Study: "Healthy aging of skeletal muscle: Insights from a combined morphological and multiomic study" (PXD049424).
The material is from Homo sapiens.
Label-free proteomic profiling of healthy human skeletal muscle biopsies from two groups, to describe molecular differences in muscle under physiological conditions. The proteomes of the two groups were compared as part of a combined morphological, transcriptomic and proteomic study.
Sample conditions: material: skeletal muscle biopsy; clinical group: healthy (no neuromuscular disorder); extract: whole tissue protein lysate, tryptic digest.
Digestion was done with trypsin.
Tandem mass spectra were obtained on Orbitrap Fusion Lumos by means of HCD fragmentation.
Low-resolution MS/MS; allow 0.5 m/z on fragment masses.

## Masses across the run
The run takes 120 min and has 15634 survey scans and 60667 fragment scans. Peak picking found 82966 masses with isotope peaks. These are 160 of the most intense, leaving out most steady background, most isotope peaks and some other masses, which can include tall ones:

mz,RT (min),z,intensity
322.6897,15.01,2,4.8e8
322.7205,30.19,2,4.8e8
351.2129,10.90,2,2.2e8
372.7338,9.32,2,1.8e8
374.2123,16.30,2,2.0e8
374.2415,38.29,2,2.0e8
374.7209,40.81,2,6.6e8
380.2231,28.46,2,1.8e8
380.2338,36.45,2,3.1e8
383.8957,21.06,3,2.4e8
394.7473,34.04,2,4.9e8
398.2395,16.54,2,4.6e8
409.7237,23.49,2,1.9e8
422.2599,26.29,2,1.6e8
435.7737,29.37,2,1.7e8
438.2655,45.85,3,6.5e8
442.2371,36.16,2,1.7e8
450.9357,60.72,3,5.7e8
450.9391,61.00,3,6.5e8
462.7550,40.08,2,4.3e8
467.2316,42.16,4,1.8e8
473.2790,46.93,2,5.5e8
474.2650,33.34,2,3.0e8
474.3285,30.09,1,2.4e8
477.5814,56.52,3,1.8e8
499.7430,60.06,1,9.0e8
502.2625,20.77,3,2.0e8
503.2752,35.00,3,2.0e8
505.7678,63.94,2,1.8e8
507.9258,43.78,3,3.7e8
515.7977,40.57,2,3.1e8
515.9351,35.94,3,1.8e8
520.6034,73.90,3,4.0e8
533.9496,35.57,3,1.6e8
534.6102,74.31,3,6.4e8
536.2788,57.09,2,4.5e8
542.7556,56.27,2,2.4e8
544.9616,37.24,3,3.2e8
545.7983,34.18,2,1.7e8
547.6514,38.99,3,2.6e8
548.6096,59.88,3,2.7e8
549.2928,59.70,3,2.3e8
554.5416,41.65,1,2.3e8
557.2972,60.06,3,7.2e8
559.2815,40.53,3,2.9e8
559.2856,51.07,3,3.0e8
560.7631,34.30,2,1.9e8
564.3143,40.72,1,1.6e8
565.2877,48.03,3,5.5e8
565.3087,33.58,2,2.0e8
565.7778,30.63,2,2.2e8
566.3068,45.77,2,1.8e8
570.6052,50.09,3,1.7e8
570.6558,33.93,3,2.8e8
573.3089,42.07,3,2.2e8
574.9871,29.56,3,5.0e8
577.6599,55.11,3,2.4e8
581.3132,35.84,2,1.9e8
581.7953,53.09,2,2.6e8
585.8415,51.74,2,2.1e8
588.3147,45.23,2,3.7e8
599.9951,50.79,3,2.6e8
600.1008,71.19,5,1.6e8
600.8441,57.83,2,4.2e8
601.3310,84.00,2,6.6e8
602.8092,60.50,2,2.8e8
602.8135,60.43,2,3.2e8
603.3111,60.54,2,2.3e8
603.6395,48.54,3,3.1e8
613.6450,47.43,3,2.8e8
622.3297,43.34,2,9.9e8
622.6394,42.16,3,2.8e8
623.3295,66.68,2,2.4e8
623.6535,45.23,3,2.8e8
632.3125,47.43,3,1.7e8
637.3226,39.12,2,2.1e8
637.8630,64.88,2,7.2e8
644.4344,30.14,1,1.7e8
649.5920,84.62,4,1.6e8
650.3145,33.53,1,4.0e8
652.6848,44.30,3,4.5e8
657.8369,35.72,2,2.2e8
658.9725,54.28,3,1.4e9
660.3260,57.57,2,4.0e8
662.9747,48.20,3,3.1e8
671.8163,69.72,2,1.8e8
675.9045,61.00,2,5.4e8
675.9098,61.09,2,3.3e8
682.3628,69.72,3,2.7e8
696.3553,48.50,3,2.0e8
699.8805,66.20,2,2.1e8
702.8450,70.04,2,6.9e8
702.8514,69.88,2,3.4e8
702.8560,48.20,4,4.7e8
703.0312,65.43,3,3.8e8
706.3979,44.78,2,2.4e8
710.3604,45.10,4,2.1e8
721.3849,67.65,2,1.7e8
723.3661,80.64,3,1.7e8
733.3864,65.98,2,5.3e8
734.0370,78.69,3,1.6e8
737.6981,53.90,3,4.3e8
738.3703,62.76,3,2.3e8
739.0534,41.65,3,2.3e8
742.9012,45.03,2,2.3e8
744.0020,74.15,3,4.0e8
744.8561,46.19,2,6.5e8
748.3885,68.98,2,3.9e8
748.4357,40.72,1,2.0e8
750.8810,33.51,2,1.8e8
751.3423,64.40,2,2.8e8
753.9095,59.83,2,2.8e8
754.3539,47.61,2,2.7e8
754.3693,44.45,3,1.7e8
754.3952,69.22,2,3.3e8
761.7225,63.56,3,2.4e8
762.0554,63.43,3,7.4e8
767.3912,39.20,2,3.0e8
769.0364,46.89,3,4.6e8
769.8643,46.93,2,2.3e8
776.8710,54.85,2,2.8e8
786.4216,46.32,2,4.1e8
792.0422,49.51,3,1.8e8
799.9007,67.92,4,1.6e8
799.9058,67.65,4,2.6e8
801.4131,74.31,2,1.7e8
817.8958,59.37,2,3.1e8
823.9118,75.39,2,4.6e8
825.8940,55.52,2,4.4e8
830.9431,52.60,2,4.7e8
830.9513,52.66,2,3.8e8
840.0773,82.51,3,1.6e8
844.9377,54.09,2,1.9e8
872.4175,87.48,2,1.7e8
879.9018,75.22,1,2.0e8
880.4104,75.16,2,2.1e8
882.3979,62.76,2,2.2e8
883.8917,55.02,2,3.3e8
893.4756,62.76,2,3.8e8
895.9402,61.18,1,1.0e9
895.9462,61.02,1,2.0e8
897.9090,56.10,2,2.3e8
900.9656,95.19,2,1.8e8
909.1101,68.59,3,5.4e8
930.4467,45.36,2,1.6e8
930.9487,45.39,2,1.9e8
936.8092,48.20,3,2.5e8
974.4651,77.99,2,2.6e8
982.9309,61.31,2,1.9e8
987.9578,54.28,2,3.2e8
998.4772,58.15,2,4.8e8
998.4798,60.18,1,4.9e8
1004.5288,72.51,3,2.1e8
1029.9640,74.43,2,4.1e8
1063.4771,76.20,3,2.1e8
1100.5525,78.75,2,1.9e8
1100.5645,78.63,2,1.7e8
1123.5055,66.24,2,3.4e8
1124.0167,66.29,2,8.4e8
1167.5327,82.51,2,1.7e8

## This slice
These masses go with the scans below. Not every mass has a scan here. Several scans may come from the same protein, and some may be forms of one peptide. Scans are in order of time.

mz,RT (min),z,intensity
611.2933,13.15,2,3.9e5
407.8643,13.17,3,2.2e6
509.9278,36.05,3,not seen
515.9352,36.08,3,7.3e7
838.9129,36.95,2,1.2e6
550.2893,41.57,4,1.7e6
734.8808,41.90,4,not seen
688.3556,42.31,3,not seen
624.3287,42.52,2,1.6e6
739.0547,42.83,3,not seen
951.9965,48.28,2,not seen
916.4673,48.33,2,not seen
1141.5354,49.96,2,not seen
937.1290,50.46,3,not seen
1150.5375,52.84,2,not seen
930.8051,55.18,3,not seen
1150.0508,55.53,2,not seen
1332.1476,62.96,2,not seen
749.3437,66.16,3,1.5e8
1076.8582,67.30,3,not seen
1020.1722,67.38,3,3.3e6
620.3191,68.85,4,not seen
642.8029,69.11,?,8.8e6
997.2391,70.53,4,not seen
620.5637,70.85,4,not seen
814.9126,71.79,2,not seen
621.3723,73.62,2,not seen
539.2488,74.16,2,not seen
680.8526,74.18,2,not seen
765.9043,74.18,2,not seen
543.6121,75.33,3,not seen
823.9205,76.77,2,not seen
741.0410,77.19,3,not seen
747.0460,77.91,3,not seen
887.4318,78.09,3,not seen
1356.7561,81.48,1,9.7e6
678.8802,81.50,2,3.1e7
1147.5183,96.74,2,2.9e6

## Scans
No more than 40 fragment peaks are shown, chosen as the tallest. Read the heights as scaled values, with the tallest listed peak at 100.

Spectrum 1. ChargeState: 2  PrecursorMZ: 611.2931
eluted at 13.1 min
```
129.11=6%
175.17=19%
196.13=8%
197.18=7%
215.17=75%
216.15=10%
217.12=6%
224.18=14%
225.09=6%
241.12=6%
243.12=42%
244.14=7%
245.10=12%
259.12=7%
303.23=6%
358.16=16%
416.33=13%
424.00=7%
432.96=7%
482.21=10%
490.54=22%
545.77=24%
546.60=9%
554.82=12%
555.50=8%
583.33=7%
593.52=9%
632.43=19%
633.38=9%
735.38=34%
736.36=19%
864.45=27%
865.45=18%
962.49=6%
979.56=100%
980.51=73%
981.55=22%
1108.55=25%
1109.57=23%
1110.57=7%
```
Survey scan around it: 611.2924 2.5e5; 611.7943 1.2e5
Proposed sequence: LEDECSELKR [99%]
Protein: Myosin-7 (MYH7, P12883)
Marked peaks: 979.56 is y8 | 215.17 is a2 | 980.51 is y8 M+1 | 243.12 is b2 | 735.38 is y6 | 864.45 is y7 | 1108.55 is y9 | 545.77 is y9-H2O++ | 490.54 is y8++ | 175.17 is y1 | 736.36 is y6 M+1 | 632.43 is y5 | 865.45 is y7 M+1 | 358.16 is b3 | 416.33 is y3 | 554.82 is y9++ | 633.38 is y5 M+1 | 424.00 is y7-H2O++ | 432.96 is y7++ | 962.49 is y8-NH3 | 303.23 is y2

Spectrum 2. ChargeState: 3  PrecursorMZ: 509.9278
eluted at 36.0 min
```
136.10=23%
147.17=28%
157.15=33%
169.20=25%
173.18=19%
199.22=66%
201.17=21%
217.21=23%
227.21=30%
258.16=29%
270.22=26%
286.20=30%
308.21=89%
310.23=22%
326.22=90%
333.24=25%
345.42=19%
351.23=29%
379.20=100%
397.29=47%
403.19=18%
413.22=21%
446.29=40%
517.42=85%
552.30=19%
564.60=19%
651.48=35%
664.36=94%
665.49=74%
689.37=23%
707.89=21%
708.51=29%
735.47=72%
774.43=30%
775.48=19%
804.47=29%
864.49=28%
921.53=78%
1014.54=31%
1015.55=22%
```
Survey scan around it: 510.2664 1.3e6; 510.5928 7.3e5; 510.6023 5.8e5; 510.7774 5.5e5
Proposed sequence: LLSSLD[-18.0106]IDHNQYK [75%]; else LLSSLDID[-18.0106]HNQYK [5%]
Localization is not certain.
Protein: Myosin-7 (MYH7, P12883) (or a close relative), if the peptide is right
Marked peaks (best match): 199.22 is a2 | 651.48 is y11++ | 1014.54 is y8 | 227.21 is b2 | 286.20 is a3 | 804.47 is y6 | 147.17 is y1 | 689.37 is y5 | 136.10 is immonium Y | 310.23 is y2 | 1015.55 is y8 M+1 | 707.89 is y12++ | 345.42 is y5++ | 552.30 is y4 | 564.60 is y9++

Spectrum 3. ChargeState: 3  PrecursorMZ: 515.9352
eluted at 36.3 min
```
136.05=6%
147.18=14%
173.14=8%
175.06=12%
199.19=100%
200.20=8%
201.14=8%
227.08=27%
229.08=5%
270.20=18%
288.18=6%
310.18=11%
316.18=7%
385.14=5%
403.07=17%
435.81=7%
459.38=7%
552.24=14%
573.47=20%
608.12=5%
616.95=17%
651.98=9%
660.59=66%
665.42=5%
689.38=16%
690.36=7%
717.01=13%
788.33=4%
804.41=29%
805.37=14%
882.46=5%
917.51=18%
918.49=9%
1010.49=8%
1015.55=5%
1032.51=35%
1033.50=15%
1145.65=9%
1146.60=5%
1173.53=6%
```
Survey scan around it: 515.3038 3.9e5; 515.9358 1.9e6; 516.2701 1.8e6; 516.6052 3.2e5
Proposed sequence: LLSSLDIDHNQYK [99%]
Protein: Myosin-7 (MYH7, P12883) (or a close relative)
Marked peaks: 199.19 is a2 | 660.59 is y11++ | 1032.51 is y8 | 804.41 is y6 | 227.08 is b2 | 573.47 is y9++ | 917.51 is y7 | 403.07 is y6++ | 616.95 is y10++ | 689.38 is y5 | 1033.50 is y8 M+1 | 805.37 is y6 M+1 | 552.24 is y4 | 147.18 is y1 | 717.01 is y12++ | 310.18 is y2 | 918.49 is y7 M+1 | 1145.65 is y9 | 201.14 is b4++ | 459.38 is y7++ | 690.36 is y5 M+1 | 136.05 is immonium Y | 1015.55 is y8-NH3 | 1146.60 is y9 M+1

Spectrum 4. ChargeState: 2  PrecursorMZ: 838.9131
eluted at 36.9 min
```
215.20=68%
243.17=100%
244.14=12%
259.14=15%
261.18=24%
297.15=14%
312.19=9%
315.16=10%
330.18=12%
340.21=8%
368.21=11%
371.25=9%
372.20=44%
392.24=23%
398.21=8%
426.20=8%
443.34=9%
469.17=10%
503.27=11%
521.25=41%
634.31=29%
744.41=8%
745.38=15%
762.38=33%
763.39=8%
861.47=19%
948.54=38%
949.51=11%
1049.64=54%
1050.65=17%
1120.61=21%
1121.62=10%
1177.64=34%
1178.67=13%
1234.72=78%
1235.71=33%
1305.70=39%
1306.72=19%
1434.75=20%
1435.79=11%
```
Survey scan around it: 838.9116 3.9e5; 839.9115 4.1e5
Proposed sequence: LEEAGGATSVQIEMNK [99%]
Protein: Myosin-7 (MYH7, P12883) (or a close relative)
Marked peaks: 243.17 is b2 | 1234.72 is y12 | 215.20 is a2 | 1049.64 is y9 | 372.20 is b3 | 521.25 is y4 | 1305.70 is y13 | 948.54 is y8 | 1177.64 is y11 | 1235.71 is y12 M+1 | 762.38 is y6 | 634.31 is y5 | 261.18 is y2 | 392.24 is y3 | 1120.61 is y10 | 1434.75 is y14 | 861.47 is y7 | 1306.72 is y13 M+1 | 1050.65 is y9 M+1 | 745.38 is y6-NH3 | 1178.67 is y11 M+1 | 949.51 is y8 M+1 | 503.27 is y4-H2O | 1435.79 is y14 M+1 | 1121.62 is y10 M+1 | 443.34 is b4 | 426.20 is b4-NH3 | 763.39 is y6 M+1 | 744.41 is y6-H2O

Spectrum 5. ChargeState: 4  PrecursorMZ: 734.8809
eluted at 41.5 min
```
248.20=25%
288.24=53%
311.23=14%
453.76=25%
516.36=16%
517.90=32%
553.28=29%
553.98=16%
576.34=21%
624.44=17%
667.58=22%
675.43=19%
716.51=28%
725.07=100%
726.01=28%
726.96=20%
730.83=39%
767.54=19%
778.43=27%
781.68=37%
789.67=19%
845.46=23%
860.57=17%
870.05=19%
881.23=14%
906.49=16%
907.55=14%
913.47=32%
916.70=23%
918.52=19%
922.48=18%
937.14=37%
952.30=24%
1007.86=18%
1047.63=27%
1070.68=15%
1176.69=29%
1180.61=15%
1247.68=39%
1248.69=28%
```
Proposed sequence: KALQEAHQQALDDLQAEEDKVNTLTK [99%]
Protein: Myosin-7 (MYH7, P12883)
Marked peaks: 725.07 is b13++ | 1247.68 is y11 | 781.68 is b14++ | 517.90 is b9++ | 913.47 is y24+++ | 553.28 is b10++ or b5-NH3 | 1176.69 is y10 | 778.43 is b7 | 1047.63 is y9 | 248.20 is y2 | 453.76 is b8++ | 952.30 is y17++ | 916.70 is y16++ | 845.46 is b15++ | 667.58 is b12++ | 576.34 is y5 | 675.43 is y6 | 918.52 is y8 | 624.44 is y11++ or b6-NH3 | 906.49 is b8 | 881.23 is b16++

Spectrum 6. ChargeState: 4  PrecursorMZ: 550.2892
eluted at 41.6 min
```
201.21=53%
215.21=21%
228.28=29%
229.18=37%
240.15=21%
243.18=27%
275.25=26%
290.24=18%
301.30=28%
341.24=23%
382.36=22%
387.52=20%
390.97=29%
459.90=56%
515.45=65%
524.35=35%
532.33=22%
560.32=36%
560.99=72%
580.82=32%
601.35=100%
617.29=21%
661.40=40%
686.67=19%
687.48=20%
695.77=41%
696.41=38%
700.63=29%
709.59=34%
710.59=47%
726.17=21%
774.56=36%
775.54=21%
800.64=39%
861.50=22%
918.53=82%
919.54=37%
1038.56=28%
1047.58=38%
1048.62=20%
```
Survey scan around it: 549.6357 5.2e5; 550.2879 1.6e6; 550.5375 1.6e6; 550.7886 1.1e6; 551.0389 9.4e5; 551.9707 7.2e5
Proposed sequence: VKLEQQ[-17.0265]VDDLEGSLEQEKK [25%]; else VKLEQ[-17.0265]QVDDLEGSLEQEKK [10%]
Localization is not certain.
Protein: Myosin-7 (MYH7, P12883) (or a close relative), if the peptide is right
Marked peaks (best match): 918.53 is y8 | 459.90 is y8++ | 695.77 is y12++ | 661.40 is y5 | 1047.58 is y9 | 919.54 is y8 M+1 | 774.56 is y6 | 524.35 is y9++ | 580.82 is y10++ | 700.63 is y18+++ | 228.28 is b2 | 1038.56 is b9 | 275.25 is y2 | 341.24 is b3 | 861.50 is y7 | 532.33 is y4 | 775.54 is y6 M+1 | 1048.62 is y9 M+1

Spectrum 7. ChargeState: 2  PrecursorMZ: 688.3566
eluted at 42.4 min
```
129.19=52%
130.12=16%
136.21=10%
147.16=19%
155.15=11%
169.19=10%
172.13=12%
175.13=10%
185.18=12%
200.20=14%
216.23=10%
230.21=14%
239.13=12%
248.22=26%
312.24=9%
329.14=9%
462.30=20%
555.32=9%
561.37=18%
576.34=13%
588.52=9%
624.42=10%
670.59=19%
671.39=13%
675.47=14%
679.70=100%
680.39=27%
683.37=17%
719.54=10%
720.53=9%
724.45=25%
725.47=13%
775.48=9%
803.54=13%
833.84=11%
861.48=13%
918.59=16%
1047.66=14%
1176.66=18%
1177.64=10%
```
Against scan 5, the neutral mass is about 1560.80 Da lighter. The peaks in common include that scan's y2, y5, y6, y8, y9 and y10.
Proposed sequence: QAEEDKVNTLTK [99%]
Protein: Myosin-7 (MYH7, P12883) (or a close relative)
Marked peaks: 679.70 is precursor-H2O++ | 129.19 is y1-H2O | 248.22 is y2 | 462.30 is y4 | 147.16 is y1 | 1176.66 is y10 | 683.37 is b6-H2O | 918.59 is y8 | 1047.66 is y9 | 200.20 is b2 | 675.47 is y6 | 230.21 is y2-H2O | 576.34 is y5 | 803.54 is y7 | 172.13 is a2 | 624.42 is y11++ | 1177.64 is y10 M+1 | 329.14 is b3 | 312.24 is b3-NH3 | 555.32 is b5-H2O

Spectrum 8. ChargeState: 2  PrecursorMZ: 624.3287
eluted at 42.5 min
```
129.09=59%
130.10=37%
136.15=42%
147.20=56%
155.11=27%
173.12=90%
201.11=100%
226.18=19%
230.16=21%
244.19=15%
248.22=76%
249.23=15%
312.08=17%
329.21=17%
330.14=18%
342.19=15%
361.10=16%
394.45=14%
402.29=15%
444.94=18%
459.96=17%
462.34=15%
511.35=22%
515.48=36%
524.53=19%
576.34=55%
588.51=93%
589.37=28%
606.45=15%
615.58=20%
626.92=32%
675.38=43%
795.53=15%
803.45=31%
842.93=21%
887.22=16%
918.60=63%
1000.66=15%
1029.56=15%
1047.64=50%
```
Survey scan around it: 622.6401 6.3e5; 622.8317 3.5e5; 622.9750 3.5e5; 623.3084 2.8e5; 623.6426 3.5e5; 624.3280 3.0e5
Relative to scan 7, this peptide measures about 128.06 Da lighter. The peaks in common include scan 7's y1, y2, y4, y5, y6, y7, y8 and y9. Shifted by that mass: that scan's b3 to 201.11 (b2 here).
Proposed sequence: AEEDKVNTLTK [99%]
Protein: Myosin-7 (MYH7, P12883) (or a close relative)
Marked peaks: 201.11 is b2 | 173.12 is a2 | 248.22 is y2 | 918.60 is y8 | 129.09 is y1-H2O | 147.20 is y1 | 576.34 is y5 | 1047.64 is y9 | 675.38 is y6 | 803.45 is y7 | 230.16 is y2-H2O | 615.58 is precursor-H2O++ | 524.53 is y9++ | 330.14 is b3 | 459.96 is y8++ | 329.21 is y6-H2O++ | 312.08 is b3-H2O | 402.29 is y7++ | 1029.56 is y9-H2O | 462.34 is y4 | 1000.66 is b9

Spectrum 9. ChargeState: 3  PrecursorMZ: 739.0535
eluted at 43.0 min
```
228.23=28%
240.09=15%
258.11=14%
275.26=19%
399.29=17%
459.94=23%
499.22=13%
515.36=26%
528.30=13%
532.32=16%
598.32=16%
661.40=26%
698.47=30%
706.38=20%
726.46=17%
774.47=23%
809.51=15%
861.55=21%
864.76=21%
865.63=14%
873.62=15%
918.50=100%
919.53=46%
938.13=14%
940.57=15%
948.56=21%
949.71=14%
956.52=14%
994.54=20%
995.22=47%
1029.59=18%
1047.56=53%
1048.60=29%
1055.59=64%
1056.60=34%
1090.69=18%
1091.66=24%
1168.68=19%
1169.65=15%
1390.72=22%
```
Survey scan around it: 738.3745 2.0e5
Proposed sequence: VKLEQQVDDLEGSLEQEKK [99%]
Protein: Myosin-7 (MYH7, P12883) (or a close relative)
Marked peaks: 918.50 is y8 | 1055.59 is b9 | 1047.56 is y9 | 919.53 is y8 M+1 | 1056.60 is b9 M+1 | 698.47 is a6 | 1048.60 is y9 M+1 | 228.23 is b2 | 661.40 is y5 | 515.36 is y4-NH3 or y9-H2O++ | 459.94 is y8++ | 774.47 is y6 | 1390.72 is y12 | 861.55 is y7 | 994.54 is y17++ | 706.38 is y18+++ | 1168.68 is b10 | 275.26 is y2 | 1029.59 is y9-H2O | 726.46 is b6 | 598.32 is b5 | 532.32 is y4 | 873.62 is y15++ | 1169.65 is b10 M+1 | 940.57 is b8 | 809.51 is y14++ | 938.13 is y16++ | 528.30 is b9++

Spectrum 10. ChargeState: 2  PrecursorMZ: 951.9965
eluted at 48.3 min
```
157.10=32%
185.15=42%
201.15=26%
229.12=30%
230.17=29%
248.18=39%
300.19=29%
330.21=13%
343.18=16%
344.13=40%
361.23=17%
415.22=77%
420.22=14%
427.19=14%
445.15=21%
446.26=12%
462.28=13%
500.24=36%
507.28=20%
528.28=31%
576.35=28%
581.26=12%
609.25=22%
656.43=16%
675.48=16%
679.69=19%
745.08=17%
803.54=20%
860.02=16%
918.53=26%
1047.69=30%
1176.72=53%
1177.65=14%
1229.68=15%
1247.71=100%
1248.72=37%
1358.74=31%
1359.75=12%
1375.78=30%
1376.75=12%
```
Relative to scan 7, this peptide measures about 527.28 Da heavier. The peaks in common include that scan's y2, y4, y5, y6, y7, y8, y9 and y10.
Proposed sequence: ALDDLQAEEDKVNTLTK [90%]
Protein: Myosin-7 (MYH7, P12883)
Marked peaks: 1247.71 is y11 | 415.22 is b4 | 1176.72 is y10 | 185.15 is b2 | 248.18 is y2 | 1248.72 is y11 M+1 | 500.24 is a5 | 157.10 is a2 | 528.28 is b5 | 1358.74 is y12-NH3 | 1375.78 is y12 | 1047.69 is y9 | 300.19 is b3 | 576.35 is y5 | 918.53 is y8 | 803.54 is y7 | 361.23 is y3 | 745.08 is y13++ | 343.18 is y3-H2O | 860.02 is y15++ | 656.43 is b6 | 675.48 is y6 | 1229.68 is y11-H2O | 1177.65 is y10 M+1 | 462.28 is y4 | 1359.75 is y12-NH3 M+1 | 1376.75 is y12 M+1

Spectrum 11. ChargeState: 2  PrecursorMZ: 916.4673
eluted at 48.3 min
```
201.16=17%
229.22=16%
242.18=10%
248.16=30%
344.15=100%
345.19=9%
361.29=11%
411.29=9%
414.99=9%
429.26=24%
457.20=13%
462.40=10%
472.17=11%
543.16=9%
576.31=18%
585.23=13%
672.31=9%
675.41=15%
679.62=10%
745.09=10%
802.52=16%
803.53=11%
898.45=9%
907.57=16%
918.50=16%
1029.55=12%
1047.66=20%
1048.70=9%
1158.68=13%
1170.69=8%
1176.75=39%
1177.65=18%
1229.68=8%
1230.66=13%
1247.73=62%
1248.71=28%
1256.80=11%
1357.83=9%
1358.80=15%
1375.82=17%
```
Compared with scan 10, this peptide measures about 71.06 Da lighter. Shared peaks include scan 10's y5, y6, y8, y9, y10, y11, y12 and y13++. Moved by the same mass: that scan's b3 to 229.22 (b2 here), b4 to 344.15 (b3 here), b5 to 457.20 (b4 here), b6 to 585.23 (b5 here).
Proposed sequence: LDDLQAEEDKVNTLTK [99%]
Protein: Myosin-7 (MYH7, P12883) (or a close relative)
Marked peaks: 344.15 is b3 | 1247.73 is y11 | 1176.75 is y10 | 248.16 is y2 | 1248.71 is y11 M+1 | 429.26 is a4 | 1047.66 is y9 | 1177.65 is y10 M+1 | 576.31 is y5 | 1375.82 is y12 | 201.16 is a2 | 907.57 is precursor-H2O++ | 229.22 is b2 | 918.50 is y8 | 802.52 is y14++ | 1358.80 is y12-NH3 | 675.41 is y6 | 457.20 is b4 | 1230.66 is y11-NH3 | 1158.68 is y10-H2O | 585.23 is b5 | 1029.55 is b9 | 361.29 is y3 | 1256.80 is b11 | 679.62 is y12-H2O++ | 745.09 is y13++ | 462.40 is y4 | 1048.70 is y9 M+1 | 1229.68 is y11-H2O

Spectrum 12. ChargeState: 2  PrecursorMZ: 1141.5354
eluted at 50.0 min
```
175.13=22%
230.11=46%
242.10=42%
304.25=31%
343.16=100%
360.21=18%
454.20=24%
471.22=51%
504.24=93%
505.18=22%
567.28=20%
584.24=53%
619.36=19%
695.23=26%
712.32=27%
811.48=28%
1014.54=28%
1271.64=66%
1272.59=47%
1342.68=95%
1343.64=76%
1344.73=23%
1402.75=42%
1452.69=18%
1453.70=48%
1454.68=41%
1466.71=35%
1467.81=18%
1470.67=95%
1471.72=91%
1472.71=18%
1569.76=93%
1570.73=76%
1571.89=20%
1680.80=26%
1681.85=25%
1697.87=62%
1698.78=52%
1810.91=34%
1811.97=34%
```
Proposed sequence: NDLQLQVQAEQ[-17.0265]DNLADAEER [40%]; else NDLQLQVQAEQDN[-17.0265]LADAEER [30%]
Localization is not certain.
Protein: Myosin-7 (MYH7, P12883), if the peptide is right
Marked peaks (best match): 343.16 is b3 | 504.24 is y4 | 1570.73 is y14 | 1343.64 is y12 | 584.24 is b5 | 1698.78 is y15 | 471.22 is b4 | 1272.59 is y11 | 230.11 is b2 | 304.25 is y2 | 1014.54 is y9-H2O | 811.48 is b7 | 712.32 is b6 | 695.23 is b6-NH3 | 1680.80 is y15-H2O | 1681.85 is y15-H2O M+1 | 454.20 is b4-NH3 | 1344.73 is y12 M+1 | 505.18 is y4 M+1 | 175.13 is y1 | 1571.89 is y14 M+1 | 567.28 is b5-NH3 | 619.36 is y5

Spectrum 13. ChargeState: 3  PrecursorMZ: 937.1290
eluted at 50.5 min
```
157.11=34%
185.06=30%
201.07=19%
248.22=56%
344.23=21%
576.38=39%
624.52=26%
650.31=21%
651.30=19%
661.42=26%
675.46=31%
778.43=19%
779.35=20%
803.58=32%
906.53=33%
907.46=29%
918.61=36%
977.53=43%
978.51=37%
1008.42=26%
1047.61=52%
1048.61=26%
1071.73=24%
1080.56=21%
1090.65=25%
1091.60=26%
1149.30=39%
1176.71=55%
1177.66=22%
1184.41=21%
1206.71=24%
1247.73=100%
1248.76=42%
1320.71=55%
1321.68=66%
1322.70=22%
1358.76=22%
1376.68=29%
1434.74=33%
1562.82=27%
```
Compared with scan 5, this peptide measures about 127.13 Da lighter. Shared peaks include scan 5's y2, y5, y6, y8, y9, y10 and y11. Moved by the same mass, divided by the ion's charge: scan 5's b8 to 779.35 (b7 here), b13++ to 661.42 (b12++ here).
Proposed sequence: ALQEAHQ[+0.9840]QALDDLQAEEDKVNTLTK [50%]; else ALQEAHQQ[+0.9840]ALDDLQAEEDKVNTLTK [40%]
Localization is not certain.
Protein: Myosin-7 (MYH7, P12883)
Marked peaks (best match): 1247.73 is y11 | 1321.68 is b12 | 248.22 is y2 | 1176.71 is y10 | 1047.61 is y9 | 1248.76 is y11 M+1 | 1149.30 is y20++ | 576.38 is y5 | 918.61 is y8 | 157.11 is a2 | 1434.74 is b13 | 803.58 is y7 | 675.46 is y6 | 185.06 is b2 | 1562.82 is b14 | 1091.60 is b10 | 661.42 is b12++ | 1048.61 is y9 M+1 | 624.52 is y11++ | 1071.73 is y19-H2O++ | 1206.71 is b11 | 1177.66 is y10 M+1 | 1358.76 is y12-NH3 | 1322.70 is b12 M+1 | 650.31 is b6 | 1184.41 is y21++ | 344.23 is y3-NH3 | 1080.56 is y19++ | 779.35 is b7

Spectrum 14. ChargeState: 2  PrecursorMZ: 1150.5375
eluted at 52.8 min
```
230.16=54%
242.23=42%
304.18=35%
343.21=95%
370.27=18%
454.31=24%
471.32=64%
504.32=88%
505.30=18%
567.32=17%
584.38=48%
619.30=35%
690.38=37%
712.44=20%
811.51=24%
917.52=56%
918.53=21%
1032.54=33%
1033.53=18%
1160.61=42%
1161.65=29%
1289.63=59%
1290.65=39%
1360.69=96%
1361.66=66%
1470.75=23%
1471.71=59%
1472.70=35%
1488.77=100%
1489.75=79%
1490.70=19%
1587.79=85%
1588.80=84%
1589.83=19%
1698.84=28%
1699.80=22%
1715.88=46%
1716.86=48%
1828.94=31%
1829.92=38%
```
Proposed sequence: NDLQLQVQAEQ[+0.9840]DNLADAEER [35%]; else NDLQLQVQAEQDN[+0.9840]LADAEER [25%]; else NDLQLQVQ[+0.9840]AEQDNLADAEER [20%]; else NDLQLQVQAEQDNLADAEER via the M+1 peak [15%]
Protein: Myosin-7 (MYH7, P12883)
Marked peaks (best match): 343.21 is b3 | 504.32 is y4 | 1588.80 is y14 | 1489.75 is y13 | 1361.66 is y12 | 471.32 is b4 | 917.52 is y8 | 230.16 is b2 | 584.38 is b5 | 1716.86 is y15 | 1290.65 is y11 | 1829.92 is y16 | 690.38 is y6 | 304.18 is y2 | 619.30 is y5 | 1032.54 is y9 | 1698.84 is y15-H2O | 811.51 is b7 | 454.31 is b4-NH3 | 918.53 is y8 M+1 | 712.44 is b6 | 1589.83 is y14 M+1 | 1490.70 is y13 M+1 | 505.30 is y4 M+1 | 1033.53 is y9 M+1 | 567.32 is b5-NH3

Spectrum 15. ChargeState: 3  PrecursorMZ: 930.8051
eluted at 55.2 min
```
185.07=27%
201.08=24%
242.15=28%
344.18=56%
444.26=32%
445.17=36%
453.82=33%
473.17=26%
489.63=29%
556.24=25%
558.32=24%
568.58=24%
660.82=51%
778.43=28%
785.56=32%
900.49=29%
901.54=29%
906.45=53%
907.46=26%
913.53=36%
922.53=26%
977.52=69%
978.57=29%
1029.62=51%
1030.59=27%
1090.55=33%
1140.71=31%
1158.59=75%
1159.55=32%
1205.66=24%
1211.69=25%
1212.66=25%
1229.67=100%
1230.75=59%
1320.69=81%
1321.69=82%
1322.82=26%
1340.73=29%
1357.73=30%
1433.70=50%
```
Proposed sequence: ALQEAHQQALDDLQAEEDKVNT[-18.0106]LTK [50%]; else ALQEAHQQALDDLQAEEDKVNTLT[-18.0106]K [35%]
Localization is not certain.
Protein: Myosin-7 (MYH7, P12883)
Marked peaks (best match): 1229.67 is y11 | 1321.69 is b12 M+1 | 1320.69 is b12 | 1158.59 is y10 | 977.52 is b9 | 1230.75 is y11 M+1 | 906.45 is b8 | 660.82 is b12++ | 1029.62 is y9 | 1433.70 is b13 | 1090.55 is b10 | 453.82 is b8++ | 444.26 is y4 | 1159.55 is y10 M+1 | 785.56 is y7 | 1357.73 is y12 | 1340.73 is y12-NH3 | 489.63 is b9++ | 900.49 is y8 | 978.57 is b9 M+1 | 778.43 is b7 | 185.07 is b2 | 1030.59 is y9 M+1 | 1212.66 is y11-NH3 | 1211.69 is y11-H2O | 1205.66 is b11 | 558.32 is y5

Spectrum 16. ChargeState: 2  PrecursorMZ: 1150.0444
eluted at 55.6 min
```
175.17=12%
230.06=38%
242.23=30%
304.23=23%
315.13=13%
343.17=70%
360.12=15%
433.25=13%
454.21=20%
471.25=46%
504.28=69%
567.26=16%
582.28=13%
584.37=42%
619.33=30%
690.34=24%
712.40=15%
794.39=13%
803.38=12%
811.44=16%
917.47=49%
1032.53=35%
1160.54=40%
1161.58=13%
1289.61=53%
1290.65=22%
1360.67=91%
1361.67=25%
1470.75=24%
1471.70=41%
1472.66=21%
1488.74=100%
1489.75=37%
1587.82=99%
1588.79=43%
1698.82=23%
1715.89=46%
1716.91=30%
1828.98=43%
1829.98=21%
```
Proposed sequence: NDLQLQVQAEQDNLADAEER [99%]
Protein: Myosin-7 (MYH7, P12883)
Marked peaks: 1488.74 is y13 | 1587.82 is y14 | 1360.67 is y12 | 343.17 is b3 | 504.28 is y4 | 1289.61 is y11 | 917.47 is y8 | 1715.89 is y15 | 471.25 is b4 | 1588.79 is y14 M+1 | 1828.98 is y16 | 584.37 is b5 | 1471.70 is y13-NH3 | 1160.54 is y10 | 230.06 is b2 | 1489.75 is y13 M+1 | 1032.53 is y9 | 619.33 is y5 | 1716.91 is y15 M+1 | 1361.67 is y12 M+1 | 690.34 is y6 | 1470.75 is y13-H2O | 1698.82 is y15-NH3 | 304.23 is y2 | 1290.65 is y11 M+1 | 1829.98 is y16 M+1 | 1472.66 is y13-NH3 M+1 | 454.21 is b4-NH3 | 811.44 is b7 | 567.26 is b5-NH3 | 712.40 is b6 | 1161.58 is y10 M+1 | 433.25 is y3 | 315.13 is a3 | 794.39 is b7-NH3 or y14++ | 175.17 is y1 | 803.38 is y7

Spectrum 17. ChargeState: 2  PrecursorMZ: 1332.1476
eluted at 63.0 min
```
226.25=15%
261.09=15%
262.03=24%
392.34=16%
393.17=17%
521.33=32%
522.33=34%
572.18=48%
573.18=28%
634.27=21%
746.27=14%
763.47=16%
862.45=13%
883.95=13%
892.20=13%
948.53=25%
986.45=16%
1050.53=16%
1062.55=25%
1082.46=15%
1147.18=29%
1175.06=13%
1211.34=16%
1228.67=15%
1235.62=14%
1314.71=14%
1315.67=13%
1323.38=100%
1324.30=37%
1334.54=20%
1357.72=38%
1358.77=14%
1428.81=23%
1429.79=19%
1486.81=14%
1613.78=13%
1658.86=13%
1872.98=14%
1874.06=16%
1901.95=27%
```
Relative to scan 4, this peptide measures about 986.47 Da heavier. Shared peaks include that scan's y2, y3, y4 and y5.
Proposed sequence: ELEEISERLEEAGGATSVQ[+0.9840]IEMNK [70%]; else ELEEISERLEEAGGATSVQIEMN[+0.9840]K [25%]
Localization is not certain.
Protein: Myosin-7 (MYH7, P12883) (or a close relative)
Marked peaks (best match): 1323.38 is precursor-H2O++ | 1357.72 is b11 | 521.33 is y4 | 1428.81 is b12 | 634.27 is y5 | 1429.79 is b12 M+1 | 763.47 is y6 | 1050.53 is y9 | 392.34 is y3 | 986.45 is b8 | 1211.34 is y22++ | 1228.67 is b10 | 261.09 is y2 | 1082.46 is b9-NH3 or y20++ | 1872.98 is a18 | 1235.62 is y12 | 1358.77 is b11 M+1 | 1613.78 is b15 | 862.45 is y7

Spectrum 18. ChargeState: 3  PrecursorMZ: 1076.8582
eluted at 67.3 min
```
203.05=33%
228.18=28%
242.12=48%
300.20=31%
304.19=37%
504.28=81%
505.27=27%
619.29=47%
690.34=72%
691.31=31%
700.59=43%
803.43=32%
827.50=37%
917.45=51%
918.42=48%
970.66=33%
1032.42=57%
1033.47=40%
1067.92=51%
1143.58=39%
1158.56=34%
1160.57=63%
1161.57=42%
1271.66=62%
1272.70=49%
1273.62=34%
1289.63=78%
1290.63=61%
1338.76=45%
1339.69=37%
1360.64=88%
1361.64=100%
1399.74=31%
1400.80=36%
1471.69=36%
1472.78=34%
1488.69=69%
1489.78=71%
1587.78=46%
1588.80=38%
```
Proposed sequence: MVSLLQEKNDLQ[+0.9840]LQVQAEQDNLADAEER [45%]; else MVSLLQEKNDLQLQVQAEQDN[+0.9840]LADAEER [15%]; else MVSLLQEKNDLQLQVQ[+0.9840]AEQDNLADAEER [10%]; else MVSLLQEKNDLQLQ[+0.9840]VQAEQDNLADAEER [10%]
Localization is not certain.
Protein: Myosin-7 (MYH7, P12883), if the peptide is right
Marked peaks (best match): 1360.64 is y12 | 504.28 is y4 | 1289.63 is y11 | 690.34 is y6 | 1489.78 is y13 M+1 | 1488.69 is y13 | 1160.57 is y10 | 1271.66 is b11 | 1290.63 is y11 M+1 | 1032.42 is y9 | 917.45 is y8 | 1272.70 is b11 M+1 | 619.29 is y5 | 1587.78 is y14 | 1161.57 is y10 M+1 | 1033.47 is y9 M+1 | 1588.80 is y14 M+1 | 304.19 is y2 | 1400.80 is b12 | 1158.56 is b10 | 970.66 is b17++ | 803.43 is y7 | 1399.74 is y24++ | 691.31 is y6 M+1 | 300.20 is b3-H2O | 505.27 is y4 M+1

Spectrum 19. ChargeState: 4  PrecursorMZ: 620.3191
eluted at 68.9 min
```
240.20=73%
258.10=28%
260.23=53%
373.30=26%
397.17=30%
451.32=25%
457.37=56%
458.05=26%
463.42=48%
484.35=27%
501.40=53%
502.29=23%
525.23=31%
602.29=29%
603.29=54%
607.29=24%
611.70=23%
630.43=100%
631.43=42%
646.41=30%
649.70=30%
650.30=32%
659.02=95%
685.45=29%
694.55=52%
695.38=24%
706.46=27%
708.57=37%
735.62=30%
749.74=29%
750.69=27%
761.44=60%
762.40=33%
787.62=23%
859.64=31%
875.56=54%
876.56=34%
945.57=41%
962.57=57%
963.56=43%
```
Proposed sequence: EKSEFKLELDD[-18.0106]VTSNMEQIIK [30%]; else EKSEFKLELD[-18.0106]DVTSNMEQIIK [30%]; else EKS[-18.0106]EFKLELDDVTSNMEQIIK [10%]; else EKSEFKLE[-18.0106]LDDVTSNMEQIIK [10%]
Localization is not certain.
Protein: Myosin-7 (MYH7, P12883) (or a close relative), if the peptide is right
Marked peaks (best match): 630.43 is y5 | 659.02 is b11++ | 240.20 is b2-H2O | 761.44 is y6 | 962.57 is y8 | 603.29 is b5-H2O | 875.56 is y7 | 501.40 is y4 | 260.23 is y2 | 963.56 is y8 M+1 | 631.43 is y5 M+1 | 708.57 is b12++ | 876.56 is y7 M+1 | 762.40 is y6 M+1 | 859.64 is b15++ | 258.10 is b2 | 484.35 is y4-NH3 | 373.30 is y3 | 502.29 is y4 M+1

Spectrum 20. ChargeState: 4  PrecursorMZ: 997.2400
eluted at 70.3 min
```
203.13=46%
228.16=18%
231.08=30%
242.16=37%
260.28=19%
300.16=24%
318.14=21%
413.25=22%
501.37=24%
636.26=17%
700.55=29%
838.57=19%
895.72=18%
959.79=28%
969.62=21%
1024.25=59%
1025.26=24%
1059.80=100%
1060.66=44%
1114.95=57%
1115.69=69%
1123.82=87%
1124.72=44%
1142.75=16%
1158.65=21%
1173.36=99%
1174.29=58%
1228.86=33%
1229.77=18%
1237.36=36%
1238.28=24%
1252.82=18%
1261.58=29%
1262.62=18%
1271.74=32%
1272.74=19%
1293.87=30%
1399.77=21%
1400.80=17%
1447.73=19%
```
Proposed sequence: MVSLLQEKNDLQLQVQAEQDN[+0.9840]LADAEERC[+57.0215]DQLIK [75%]; else MVSLLQEKNDLQLQVQAEQ[+0.9840]DNLADAEERC[+57.0215]DQLIK [10%]
Localization is not certain.
Protein: Myosin-7 (MYH7, P12883)
Marked peaks (best match): 1059.80 is y18++ | 1173.36 is y20++ | 1123.82 is y19++ | 1024.25 is y17++ | 203.13 is a2 | 242.16 is y2-H2O | 1237.36 is y21++ | 1271.74 is b11 | 231.08 is b2 | 1261.58 is y10 | 700.55 is b12++ | 300.16 is b3-H2O | 501.37 is y4 | 413.25 is b4-H2O | 1158.65 is b10 | 318.14 is b3 | 1399.77 is b12 | 1272.74 is b11 M+1 | 1447.73 is y12 | 260.28 is y2 | 838.57 is y14++ | 1252.82 is y32+++ | 1262.62 is y10 M+1 | 1400.80 is b12 M+1 | 636.26 is b11++

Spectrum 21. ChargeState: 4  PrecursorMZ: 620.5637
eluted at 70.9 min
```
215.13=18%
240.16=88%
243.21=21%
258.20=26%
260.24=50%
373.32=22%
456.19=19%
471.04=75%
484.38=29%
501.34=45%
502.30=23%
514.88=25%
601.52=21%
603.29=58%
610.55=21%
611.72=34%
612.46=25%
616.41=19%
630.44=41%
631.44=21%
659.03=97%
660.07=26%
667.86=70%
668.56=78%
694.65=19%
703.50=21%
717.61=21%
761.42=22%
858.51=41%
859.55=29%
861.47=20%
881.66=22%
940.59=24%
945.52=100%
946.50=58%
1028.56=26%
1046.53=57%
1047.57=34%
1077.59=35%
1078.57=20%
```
Proposed sequence: EKSEFKLELDDVTSN[-17.0265]MEQIIK [75%]
Protein: Myosin-7 (MYH7, P12883) (or a close relative), if the peptide is right
Marked peaks: 945.52 is y8 | 659.03 is b11-H2O++ | 240.16 is b2-H2O | 667.86 is b11++ | 946.50 is y8 M+1 | 603.29 is b5-H2O | 1046.53 is y9 | 260.24 is y2 | 501.34 is y4 | 858.51 is y7 | 630.44 is y5 | 1047.57 is y9 M+1 | 484.38 is y4-NH3 | 859.55 is y7 M+1 | 1028.56 is y9-H2O | 258.20 is b2 | 612.46 is y5-H2O | 761.42 is y6 | 373.32 is y3 | 610.55 is b10++ | 717.61 is b12++ | 243.21 is y2-NH3 | 631.44 is y5 M+1 | 601.52 is b10-H2O++ | 616.41 is precursor-H2O++++ | 456.19 is b4-H2O

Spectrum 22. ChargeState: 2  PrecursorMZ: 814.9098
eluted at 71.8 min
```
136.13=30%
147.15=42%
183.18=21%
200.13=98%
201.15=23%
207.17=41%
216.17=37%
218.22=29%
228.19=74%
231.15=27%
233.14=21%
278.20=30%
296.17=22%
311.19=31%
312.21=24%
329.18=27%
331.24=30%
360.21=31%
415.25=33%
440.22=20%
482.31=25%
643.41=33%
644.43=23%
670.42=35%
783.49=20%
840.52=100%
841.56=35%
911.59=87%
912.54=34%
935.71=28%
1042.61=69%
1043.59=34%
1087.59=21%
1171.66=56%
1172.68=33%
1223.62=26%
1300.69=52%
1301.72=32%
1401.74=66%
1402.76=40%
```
Proposed sequence: NLTEEMAGLD[-18.0106]EIIAK [65%]; else NLTEEMAGLDE[-18.0106]IIAK [20%]
Localization is not certain.
Protein: Myosin-7 (MYH7, P12883) (or a close relative)
Marked peaks (best match): 840.52 is y8 | 200.13 is a2 | 911.59 is y9 | 228.19 is b2 | 1042.61 is y10 | 1401.74 is y13 | 1171.66 is y11 | 1300.69 is y12 | 147.15 is y1 | 1402.76 is y13 M+1 | 841.56 is y8 M+1 | 670.42 is y6 | 1043.59 is y10 M+1 | 912.54 is y9 M+1 | 1172.68 is y11 M+1 | 1301.72 is y12 M+1 | 311.19 is b3-H2O | 331.24 is y3 | 218.22 is y2 | 329.18 is b3 | 783.49 is y7 | 440.22 is b4-H2O

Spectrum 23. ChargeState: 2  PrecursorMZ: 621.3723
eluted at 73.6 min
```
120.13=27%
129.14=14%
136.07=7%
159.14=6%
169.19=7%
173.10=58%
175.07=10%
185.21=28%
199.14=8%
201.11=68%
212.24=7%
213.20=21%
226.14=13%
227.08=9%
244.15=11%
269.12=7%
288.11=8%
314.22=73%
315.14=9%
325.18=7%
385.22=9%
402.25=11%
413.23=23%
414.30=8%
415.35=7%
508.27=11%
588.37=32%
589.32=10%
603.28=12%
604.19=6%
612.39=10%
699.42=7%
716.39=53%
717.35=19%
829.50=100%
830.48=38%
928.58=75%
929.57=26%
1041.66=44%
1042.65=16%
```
Proposed sequence: SLLVIQWNIR [99%]
Protein: Myosin-7 (MYH7, P12883)
Marked peaks: 829.50 is y6 | 928.58 is y7 | 314.22 is b3 | 201.11 is b2 | 173.10 is a2 | 716.39 is y5 | 1041.66 is y8 | 830.48 is y6 M+1 | 588.37 is y4 | 929.57 is y7 M+1 | 413.23 is b4 | 717.35 is y5 M+1 | 1042.65 is y8 M+1 | 402.25 is y3 | 508.27 is b5-H2O | 612.39 is precursor-H2O++ | 589.32 is y4 M+1 | 175.07 is y1 | 385.22 is y3-NH3 or a4 | 414.30 is b4 M+1 | 288.11 is y2 | 699.42 is y5-NH3 | 159.14 is immonium W

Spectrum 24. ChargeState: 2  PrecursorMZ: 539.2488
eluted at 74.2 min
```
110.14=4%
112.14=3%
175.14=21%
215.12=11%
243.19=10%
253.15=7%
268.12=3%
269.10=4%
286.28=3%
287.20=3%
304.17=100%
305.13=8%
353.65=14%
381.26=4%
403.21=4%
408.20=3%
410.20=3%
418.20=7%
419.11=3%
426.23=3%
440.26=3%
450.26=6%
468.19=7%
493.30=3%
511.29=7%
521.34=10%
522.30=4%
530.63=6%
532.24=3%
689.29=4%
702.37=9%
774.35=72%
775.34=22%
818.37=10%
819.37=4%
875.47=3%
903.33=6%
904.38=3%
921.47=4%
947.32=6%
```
Proposed sequence: LEEMRDER [90%]
Protein: Myosin-7 (MYH7, P12883) (or a close relative)
Marked peaks: 304.17 is y2 | 774.35 is b6 | 775.34 is b6 M+1 | 175.14 is y1 | 353.65 is y5++ | 215.12 is a2 | 243.19 is b2 | 818.37 is y6-NH3 | 418.20 is y6++ | 947.32 is y7-NH3 | 903.33 is b7 | 689.29 is y5-NH3 | 819.37 is y6-NH3 M+1 | 875.47 is a7 | 904.38 is b7 M+1

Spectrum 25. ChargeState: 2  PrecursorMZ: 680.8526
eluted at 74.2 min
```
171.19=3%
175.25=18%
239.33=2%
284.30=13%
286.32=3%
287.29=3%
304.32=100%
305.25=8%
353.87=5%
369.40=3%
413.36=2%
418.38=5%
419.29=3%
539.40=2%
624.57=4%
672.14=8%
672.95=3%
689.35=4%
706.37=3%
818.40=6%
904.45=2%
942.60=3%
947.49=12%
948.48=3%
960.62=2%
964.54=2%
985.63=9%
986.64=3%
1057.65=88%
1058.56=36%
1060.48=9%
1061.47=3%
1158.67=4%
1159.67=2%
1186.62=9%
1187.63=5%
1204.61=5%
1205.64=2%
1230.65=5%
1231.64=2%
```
Against scan 24, the neutral mass is about 283.21 Da heavier. Recurring here: that scan's y1, y2, y5++ and y6++. Shifted by that mass: that scan's b6 to 1057.65 (b9 here), b7 to 1186.62 (b10 here).
Proposed sequence: LGLLEEMRDER [99%]
Protein: Myosin-7 (MYH7, P12883) (or a close relative)
Marked peaks: 304.32 is y2 | 1057.65 is b9 | 1058.56 is b9 M+1 | 175.25 is y1 | 284.30 is b3 | 947.49 is y7-NH3 | 1060.48 is y8-NH3 | 1186.62 is b10 | 672.14 is precursor-H2O++ | 818.40 is y6-NH3 | 1187.63 is b10 M+1 | 418.38 is y6++ | 1230.65 is y10-NH3 | 353.87 is y5++ | 1158.67 is a10 | 624.57 is y10++ | 689.35 is y5-NH3 | 948.48 is y7-NH3 M+1 | 1061.47 is y8-NH3 M+1 | 419.29 is y3 | 171.19 is b2 | 286.32 is y2-H2O | 942.60 is b8 | 369.40 is a4 | 706.37 is y5 | 539.40 is y8++ | 964.54 is y7 | 1231.64 is y10-NH3 M+1

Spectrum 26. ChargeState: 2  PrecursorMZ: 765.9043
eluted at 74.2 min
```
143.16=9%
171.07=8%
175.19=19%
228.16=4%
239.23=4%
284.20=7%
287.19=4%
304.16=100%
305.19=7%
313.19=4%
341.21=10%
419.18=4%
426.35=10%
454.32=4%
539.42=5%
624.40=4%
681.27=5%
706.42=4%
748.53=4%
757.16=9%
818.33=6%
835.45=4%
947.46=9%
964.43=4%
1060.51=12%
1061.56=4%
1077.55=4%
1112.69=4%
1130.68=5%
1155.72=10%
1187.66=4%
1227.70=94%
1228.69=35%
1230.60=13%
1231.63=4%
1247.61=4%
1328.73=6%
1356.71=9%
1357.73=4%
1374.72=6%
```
Relative to scan 25, the neutral mass is about 170.10 Da heavier. Shared peaks include scan 25's y1, y2, y3, y5, y7 and y10++. Moved by the same mass: scan 25's b2 to 341.21 (b4 here), b3 to 454.32 (b5 here), b8 to 1112.69 (b10 here), b9 to 1227.70 (b11 here), b10 to 1356.71 (b12 here).
Proposed sequence: GLLGLLEEMRDER [99%]
Protein: Myosin-7 (MYH7, P12883) (or a close relative)
Marked peaks: 304.16 is y2 | 1227.70 is b11 | 1228.69 is b11 M+1 | 175.19 is y1 | 1230.60 is y10-NH3 | 1060.51 is y8-NH3 | 341.21 is b4 | 426.35 is a5 | 947.46 is y7-NH3 | 1356.71 is b12 | 757.16 is precursor-H2O++ | 143.16 is a2 | 171.07 is b2 | 284.20 is b3 | 818.33 is y6-NH3 | 1328.73 is a12 | 313.19 is a4 | 1357.73 is b12 M+1 | 1231.63 is y10-NH3 M+1 | 419.18 is y3 | 454.32 is b5 | 706.42 is y5 | 1077.55 is y8 | 1247.61 is y10 | 1061.56 is y8-NH3 M+1 | 624.40 is y10++ | 964.43 is y7 | 287.19 is y2-NH3 | 835.45 is y6 | 1112.69 is b10

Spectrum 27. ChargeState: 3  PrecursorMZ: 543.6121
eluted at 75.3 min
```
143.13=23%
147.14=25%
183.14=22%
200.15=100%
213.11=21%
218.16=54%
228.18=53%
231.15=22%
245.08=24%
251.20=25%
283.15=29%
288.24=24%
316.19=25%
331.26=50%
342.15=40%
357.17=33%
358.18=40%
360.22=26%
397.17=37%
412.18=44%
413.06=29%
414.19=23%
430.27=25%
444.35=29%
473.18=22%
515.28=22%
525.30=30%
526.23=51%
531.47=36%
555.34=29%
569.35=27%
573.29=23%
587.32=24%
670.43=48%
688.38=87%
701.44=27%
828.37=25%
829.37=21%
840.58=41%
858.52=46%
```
Proposed sequence: NLTEEMAGLD[-18.0106]EIIAK [30%]; else NLT[-18.0106]EEMAGLDEIIAK [25%]; else NLTEE[-18.0106]MAGLDEIIAK [15%]; else NLTE[-18.0106]EMAGLDEIIAK [15%]
Localization is not certain.
Protein: Myosin-7 (MYH7, P12883) (or a close relative)
Marked peaks (best match): 200.15 is a2 or y2-H2O | 218.16 is y2 | 228.18 is b2 | 331.26 is y3 | 670.43 is y6 | 840.58 is y8 | 444.35 is y4 | 555.34 is y5-H2O | 701.44 is y13++ | 569.35 is b5-H2O | 828.37 is b8-H2O | 147.14 is y1 | 430.27 is a4 | 587.32 is b5 | 573.29 is y5

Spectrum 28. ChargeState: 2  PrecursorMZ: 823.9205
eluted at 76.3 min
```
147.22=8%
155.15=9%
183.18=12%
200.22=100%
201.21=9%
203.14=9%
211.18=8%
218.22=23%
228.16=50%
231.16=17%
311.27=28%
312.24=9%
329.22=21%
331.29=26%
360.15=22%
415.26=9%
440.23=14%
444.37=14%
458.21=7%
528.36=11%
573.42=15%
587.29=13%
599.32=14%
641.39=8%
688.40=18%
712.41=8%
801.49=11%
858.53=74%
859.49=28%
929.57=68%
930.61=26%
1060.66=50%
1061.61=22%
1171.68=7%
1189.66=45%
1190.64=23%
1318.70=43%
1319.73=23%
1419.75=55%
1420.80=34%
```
Proposed sequence: NLTEEMAGLDEIIAK [99%]
Protein: Myosin-7 (MYH7, P12883) (or a close relative)
Marked peaks: 200.22 is a2 | 858.53 is y8 | 929.57 is y9 | 1419.75 is y13 | 228.16 is b2 | 1060.66 is y10 | 1189.66 is y11 | 1318.70 is y12 | 1420.80 is y13 M+1 | 311.27 is b3-H2O | 859.49 is y8 M+1 | 331.29 is y3 | 930.61 is y9 M+1 | 218.22 is y2 | 1319.73 is y12 M+1 | 1190.64 is y11 M+1 | 1061.61 is y10 M+1 | 329.22 is b3 | 688.40 is y6 | 573.42 is y5 | 444.37 is y4 | 440.23 is b4-H2O | 587.29 is b5 | 801.49 is y7 | 211.18 is b2-NH3 | 147.22 is y1 | 458.21 is b4 | 1171.68 is y11-H2O

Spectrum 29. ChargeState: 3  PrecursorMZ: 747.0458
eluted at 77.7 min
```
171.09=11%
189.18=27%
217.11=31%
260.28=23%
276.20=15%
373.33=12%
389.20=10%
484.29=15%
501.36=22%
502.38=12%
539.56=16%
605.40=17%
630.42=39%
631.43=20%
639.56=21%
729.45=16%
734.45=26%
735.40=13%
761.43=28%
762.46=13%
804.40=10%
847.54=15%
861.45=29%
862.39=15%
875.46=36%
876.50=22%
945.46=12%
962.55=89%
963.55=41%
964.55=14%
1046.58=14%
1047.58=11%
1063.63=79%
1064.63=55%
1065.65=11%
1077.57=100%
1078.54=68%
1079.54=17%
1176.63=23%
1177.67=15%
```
Proposed sequence: SEFKLELDDVTSNMEQIIK [99%]
Protein: Myosin-7 (MYH7, P12883) (or a close relative)
Marked peaks: 1077.57 is b9 | 962.55 is y8 or b8 | 1063.63 is y9 | 1078.54 is b9 M+1 | 1064.63 is y9 M+1 | 630.42 is y5 | 875.46 is y7 | 217.11 is b2 | 761.43 is y6 | 189.18 is a2 | 734.45 is b6 | 260.28 is y2 | 1176.63 is b10 | 501.36 is y4 | 876.50 is y7 M+1 | 639.56 is y11++ or b11++ | 631.43 is y5 M+1 | 605.40 is b5 | 539.56 is b9++ | 847.54 is b7 | 1177.67 is b10 M+1 | 484.29 is y4-NH3 | 1046.58 is y9-NH3 | 762.46 is y6 M+1 | 735.40 is b6 M+1 | 373.33 is y3 | 945.46 is b8-NH3 or y8-NH3 | 1047.58 is y9-NH3 M+1

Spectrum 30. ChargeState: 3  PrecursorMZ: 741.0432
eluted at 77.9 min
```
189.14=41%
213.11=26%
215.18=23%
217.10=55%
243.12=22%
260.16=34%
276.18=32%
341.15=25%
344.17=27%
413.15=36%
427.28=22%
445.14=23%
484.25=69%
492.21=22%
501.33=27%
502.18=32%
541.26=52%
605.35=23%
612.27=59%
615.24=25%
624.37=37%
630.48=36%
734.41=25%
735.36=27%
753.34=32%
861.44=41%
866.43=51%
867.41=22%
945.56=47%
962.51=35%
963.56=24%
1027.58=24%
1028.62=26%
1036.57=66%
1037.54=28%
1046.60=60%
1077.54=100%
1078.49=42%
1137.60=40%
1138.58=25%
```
Against scan 29, this peptide measures about 18.01 Da lighter. Shared peaks include scan 29's b2, b5, b6, b9, y2 and y4.
Proposed sequence: SEFKLELDDVT[-18.0106]SNMEQIIK [65%]; else SEFKLELDDVTS[-18.0106]NMEQIIK [10%]; else SEFKLELDDVTSNME[-18.0106]QIIK [5%]
Localization is not certain.
Protein: Myosin-7 (MYH7, P12883) (or a close relative), if the peptide is right
Marked peaks (best match): 1077.54 is b9 | 217.10 is b2 | 1078.49 is b9 M+1 | 189.14 is a2 | 962.51 is y8 or b8 | 260.16 is y2 | 501.33 is y4 | 734.41 is b6 | 1027.58 is y9-H2O | 605.35 is b5 | 492.21 is b4 | 243.12 is y2-NH3

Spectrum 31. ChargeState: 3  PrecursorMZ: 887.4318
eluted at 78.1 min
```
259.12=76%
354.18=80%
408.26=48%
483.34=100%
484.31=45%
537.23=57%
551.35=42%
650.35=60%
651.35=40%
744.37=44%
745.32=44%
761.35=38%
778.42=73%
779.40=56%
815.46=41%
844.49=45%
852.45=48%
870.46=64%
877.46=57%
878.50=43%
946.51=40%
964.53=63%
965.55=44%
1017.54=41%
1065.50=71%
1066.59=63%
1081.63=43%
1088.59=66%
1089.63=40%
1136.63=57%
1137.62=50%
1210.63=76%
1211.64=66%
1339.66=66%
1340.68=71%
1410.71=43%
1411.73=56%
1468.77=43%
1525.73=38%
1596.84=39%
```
Proposed sequence: ELEE[-18.0106]ISERLEEAGGATSVQIEM[+15.9949]NK [25%]; else E[-18.0106]LEEISERLEEAGGATSVQIEM[+15.9949]NK [20%]; else ELE[-18.0106]EISERLEEAGGATSVQIEM[+15.9949]NK [20%]; else ELEEIS[-18.0106]ERLEEAGGATSVQIEM[+15.9949]NK [10%]
Localization is not certain.
Protein: Myosin-7 (MYH7, P12883) (or a close relative), if the peptide is right
Marked peaks (best match): 483.34 is b4 | 354.18 is b3-H2O | 1210.63 is b10 | 778.42 is y6 | 1065.50 is y9 | 1211.64 is b10 M+1 | 1339.66 is b11 | 964.53 is y8 | 650.35 is y5 | 537.23 is y4 | 1136.63 is y10 | 877.46 is y7 | 1137.62 is y10 M+1 | 408.26 is y3 | 844.49 is y23+++ | 965.55 is y8 M+1 | 1410.71 is b12 | 1081.63 is b9

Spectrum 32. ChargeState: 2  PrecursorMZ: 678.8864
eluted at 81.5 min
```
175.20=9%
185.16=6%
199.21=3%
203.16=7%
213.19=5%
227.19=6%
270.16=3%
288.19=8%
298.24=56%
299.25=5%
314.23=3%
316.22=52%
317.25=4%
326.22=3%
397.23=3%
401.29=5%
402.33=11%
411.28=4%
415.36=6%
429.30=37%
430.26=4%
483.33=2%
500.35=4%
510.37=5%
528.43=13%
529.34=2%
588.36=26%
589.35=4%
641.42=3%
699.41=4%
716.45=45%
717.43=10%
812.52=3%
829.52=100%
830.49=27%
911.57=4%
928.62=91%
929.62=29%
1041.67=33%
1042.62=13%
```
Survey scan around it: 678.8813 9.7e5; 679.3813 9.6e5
Compared with scan 23, this peptide measures about 115.03 Da heavier. Shared peaks include that scan's y1, y3, y4, y5, y6, y7 and y8. Shifted by that mass: scan 23's b2 to 316.22 (b3 here), b3 to 429.30 (b4 here), b4 to 528.43 (b5 here).
Proposed sequence: DSLLVIQWNIR [99%]
Protein: Myosin-7 (MYH7, P12883)
Marked peaks: 829.52 is y6 | 928.62 is y7 | 298.24 is b3-H2O | 316.22 is b3 | 716.45 is y5 | 429.30 is b4 | 1041.67 is y8 | 929.62 is y7 M+1 | 830.49 is y6 M+1 | 588.36 is y4 | 1042.62 is y8 M+1 | 528.43 is b5 | 402.33 is y3 | 717.43 is y5 M+1 | 175.20 is y1 | 288.19 is a3 or y2 | 203.16 is b2 | 185.16 is b2-H2O | 415.36 is y6++ | 401.29 is a4 | 510.37 is b5-H2O | 589.35 is y4 M+1 | 411.28 is b4-H2O | 430.26 is b4 M+1 | 500.35 is a5 | 911.57 is y7-NH3 | 699.41 is y5-NH3 | 270.16 is y2-H2O | 812.52 is y6-NH3 | 641.42 is b6 | 529.34 is b5 M+1

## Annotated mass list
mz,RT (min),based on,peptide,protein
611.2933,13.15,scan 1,LEDECSELKR,MYH7
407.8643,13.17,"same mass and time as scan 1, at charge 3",LEDECSELKR,MYH7
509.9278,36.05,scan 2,LLSSLD[-18.0106]IDHNQYK (uncertain),"MYH7 (or a close relative), if the peptide is right"
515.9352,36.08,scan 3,LLSSLDIDHNQYK,MYH7 (or a close relative)
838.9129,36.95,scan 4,LEEAGGATSVQIEMNK,MYH7 (or a close relative)
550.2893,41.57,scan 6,VKLEQQ[-17.0265]VDDLEGSLEQEKK (only a guess),"MYH7 (or a close relative), if the peptide is right"
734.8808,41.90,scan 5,KALQEAHQQALDDLQAEEDKVNTLTK,MYH7
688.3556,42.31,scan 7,QAEEDKVNTLTK,MYH7 (or a close relative)
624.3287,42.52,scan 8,AEEDKVNTLTK,MYH7 (or a close relative)
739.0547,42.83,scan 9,VKLEQQVDDLEGSLEQEKK,MYH7 (or a close relative)
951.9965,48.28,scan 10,ALDDLQAEEDKVNTLTK,MYH7
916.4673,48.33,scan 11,LDDLQAEEDKVNTLTK,MYH7 (or a close relative)
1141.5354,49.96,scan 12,NDLQLQVQAEQ[-17.0265]DNLADAEER (only a guess),"MYH7, if the peptide is right"
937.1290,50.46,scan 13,ALQEAHQ[+0.9840]QALDDLQAEEDKVNTLTK (site uncertain),MYH7
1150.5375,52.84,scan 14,NDLQLQVQAEQ[+0.9840]DNLADAEER (modification uncertain),MYH7
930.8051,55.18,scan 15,ALQEAHQQALDDLQAEEDKVNT[-18.0106]LTK (site uncertain),MYH7
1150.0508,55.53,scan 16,NDLQLQVQAEQDNLADAEER,MYH7
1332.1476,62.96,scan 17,ELEEISERLEEAGGATSVQ[+0.9840]IEMNK (site uncertain),MYH7 (or a close relative)
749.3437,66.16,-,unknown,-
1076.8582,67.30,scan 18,MVSLLQEKNDLQ[+0.9840]LQVQAEQDNLADAEER (only a guess),"MYH7, if the peptide is right"
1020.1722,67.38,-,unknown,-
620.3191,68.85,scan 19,EKSEFKLELDD[-18.0106]VTSNMEQIIK (only a guess),"MYH7 (or a close relative), if the peptide is right"
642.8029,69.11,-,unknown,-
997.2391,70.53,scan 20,MVSLLQEKNDLQLQVQAEQDN[+0.9840]LADAEERC[+57.0215]DQLIK (site uncertain),MYH7
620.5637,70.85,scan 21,EKSEFKLELDDVTSN[-17.0265]MEQIIK (uncertain),"MYH7 (or a close relative), if the peptide is right"
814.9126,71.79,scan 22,NLTEEMAGLD[-18.0106]EIIAK (site uncertain),MYH7 (or a close relative)
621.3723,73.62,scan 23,SLLVIQWNIR,MYH7
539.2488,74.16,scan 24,LEEMRDER,MYH7 (or a close relative)
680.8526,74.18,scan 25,LGLLEEMRDER,MYH7 (or a close relative)
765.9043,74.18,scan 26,GLLGLLEEMRDER,MYH7 (or a close relative)
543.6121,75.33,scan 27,NLTEEMAGLD[-18.0106]EIIAK (site uncertain),MYH7 (or a close relative)
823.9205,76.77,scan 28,NLTEEMAGLDEIIAK,MYH7 (or a close relative)
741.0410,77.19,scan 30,SEFKLELDDVT[-18.0106]SNMEQIIK (uncertain),"MYH7 (or a close relative), if the peptide is right"
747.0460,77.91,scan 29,SEFKLELDDVTSNMEQIIK,MYH7 (or a close relative)
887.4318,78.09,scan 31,ELEE[-18.0106]ISERLEEAGGATSVQIEM[+15.9949]NK (only a guess),"MYH7 (or a close relative), if the peptide is right"
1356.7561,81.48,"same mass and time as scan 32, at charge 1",DSLLVIQWNIR,MYH7
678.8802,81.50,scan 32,DSLLVIQWNIR,MYH7
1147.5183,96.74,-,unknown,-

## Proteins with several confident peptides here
- Scans 1, 3, 4, 5, 7, 8, 9, 10, 11, 13, 14, 15, 16, 17, 20, 22, 23, 24, 25, 26, 27, 28, 29 and 32: 20 peptides of Myosin-7 (MYH7, P12883). These scans cover residues 745-757, 768-780, 809-819, 877-910, 943-952, 977-991, 997-1022, 1025-1043, 1142-1165 and 1222-1240 of its 1935 residues. 12 of the peptides could also come from a close relative. Scans 2, 6, 12, 18, 19, 21, 30 and 31 may belong here too.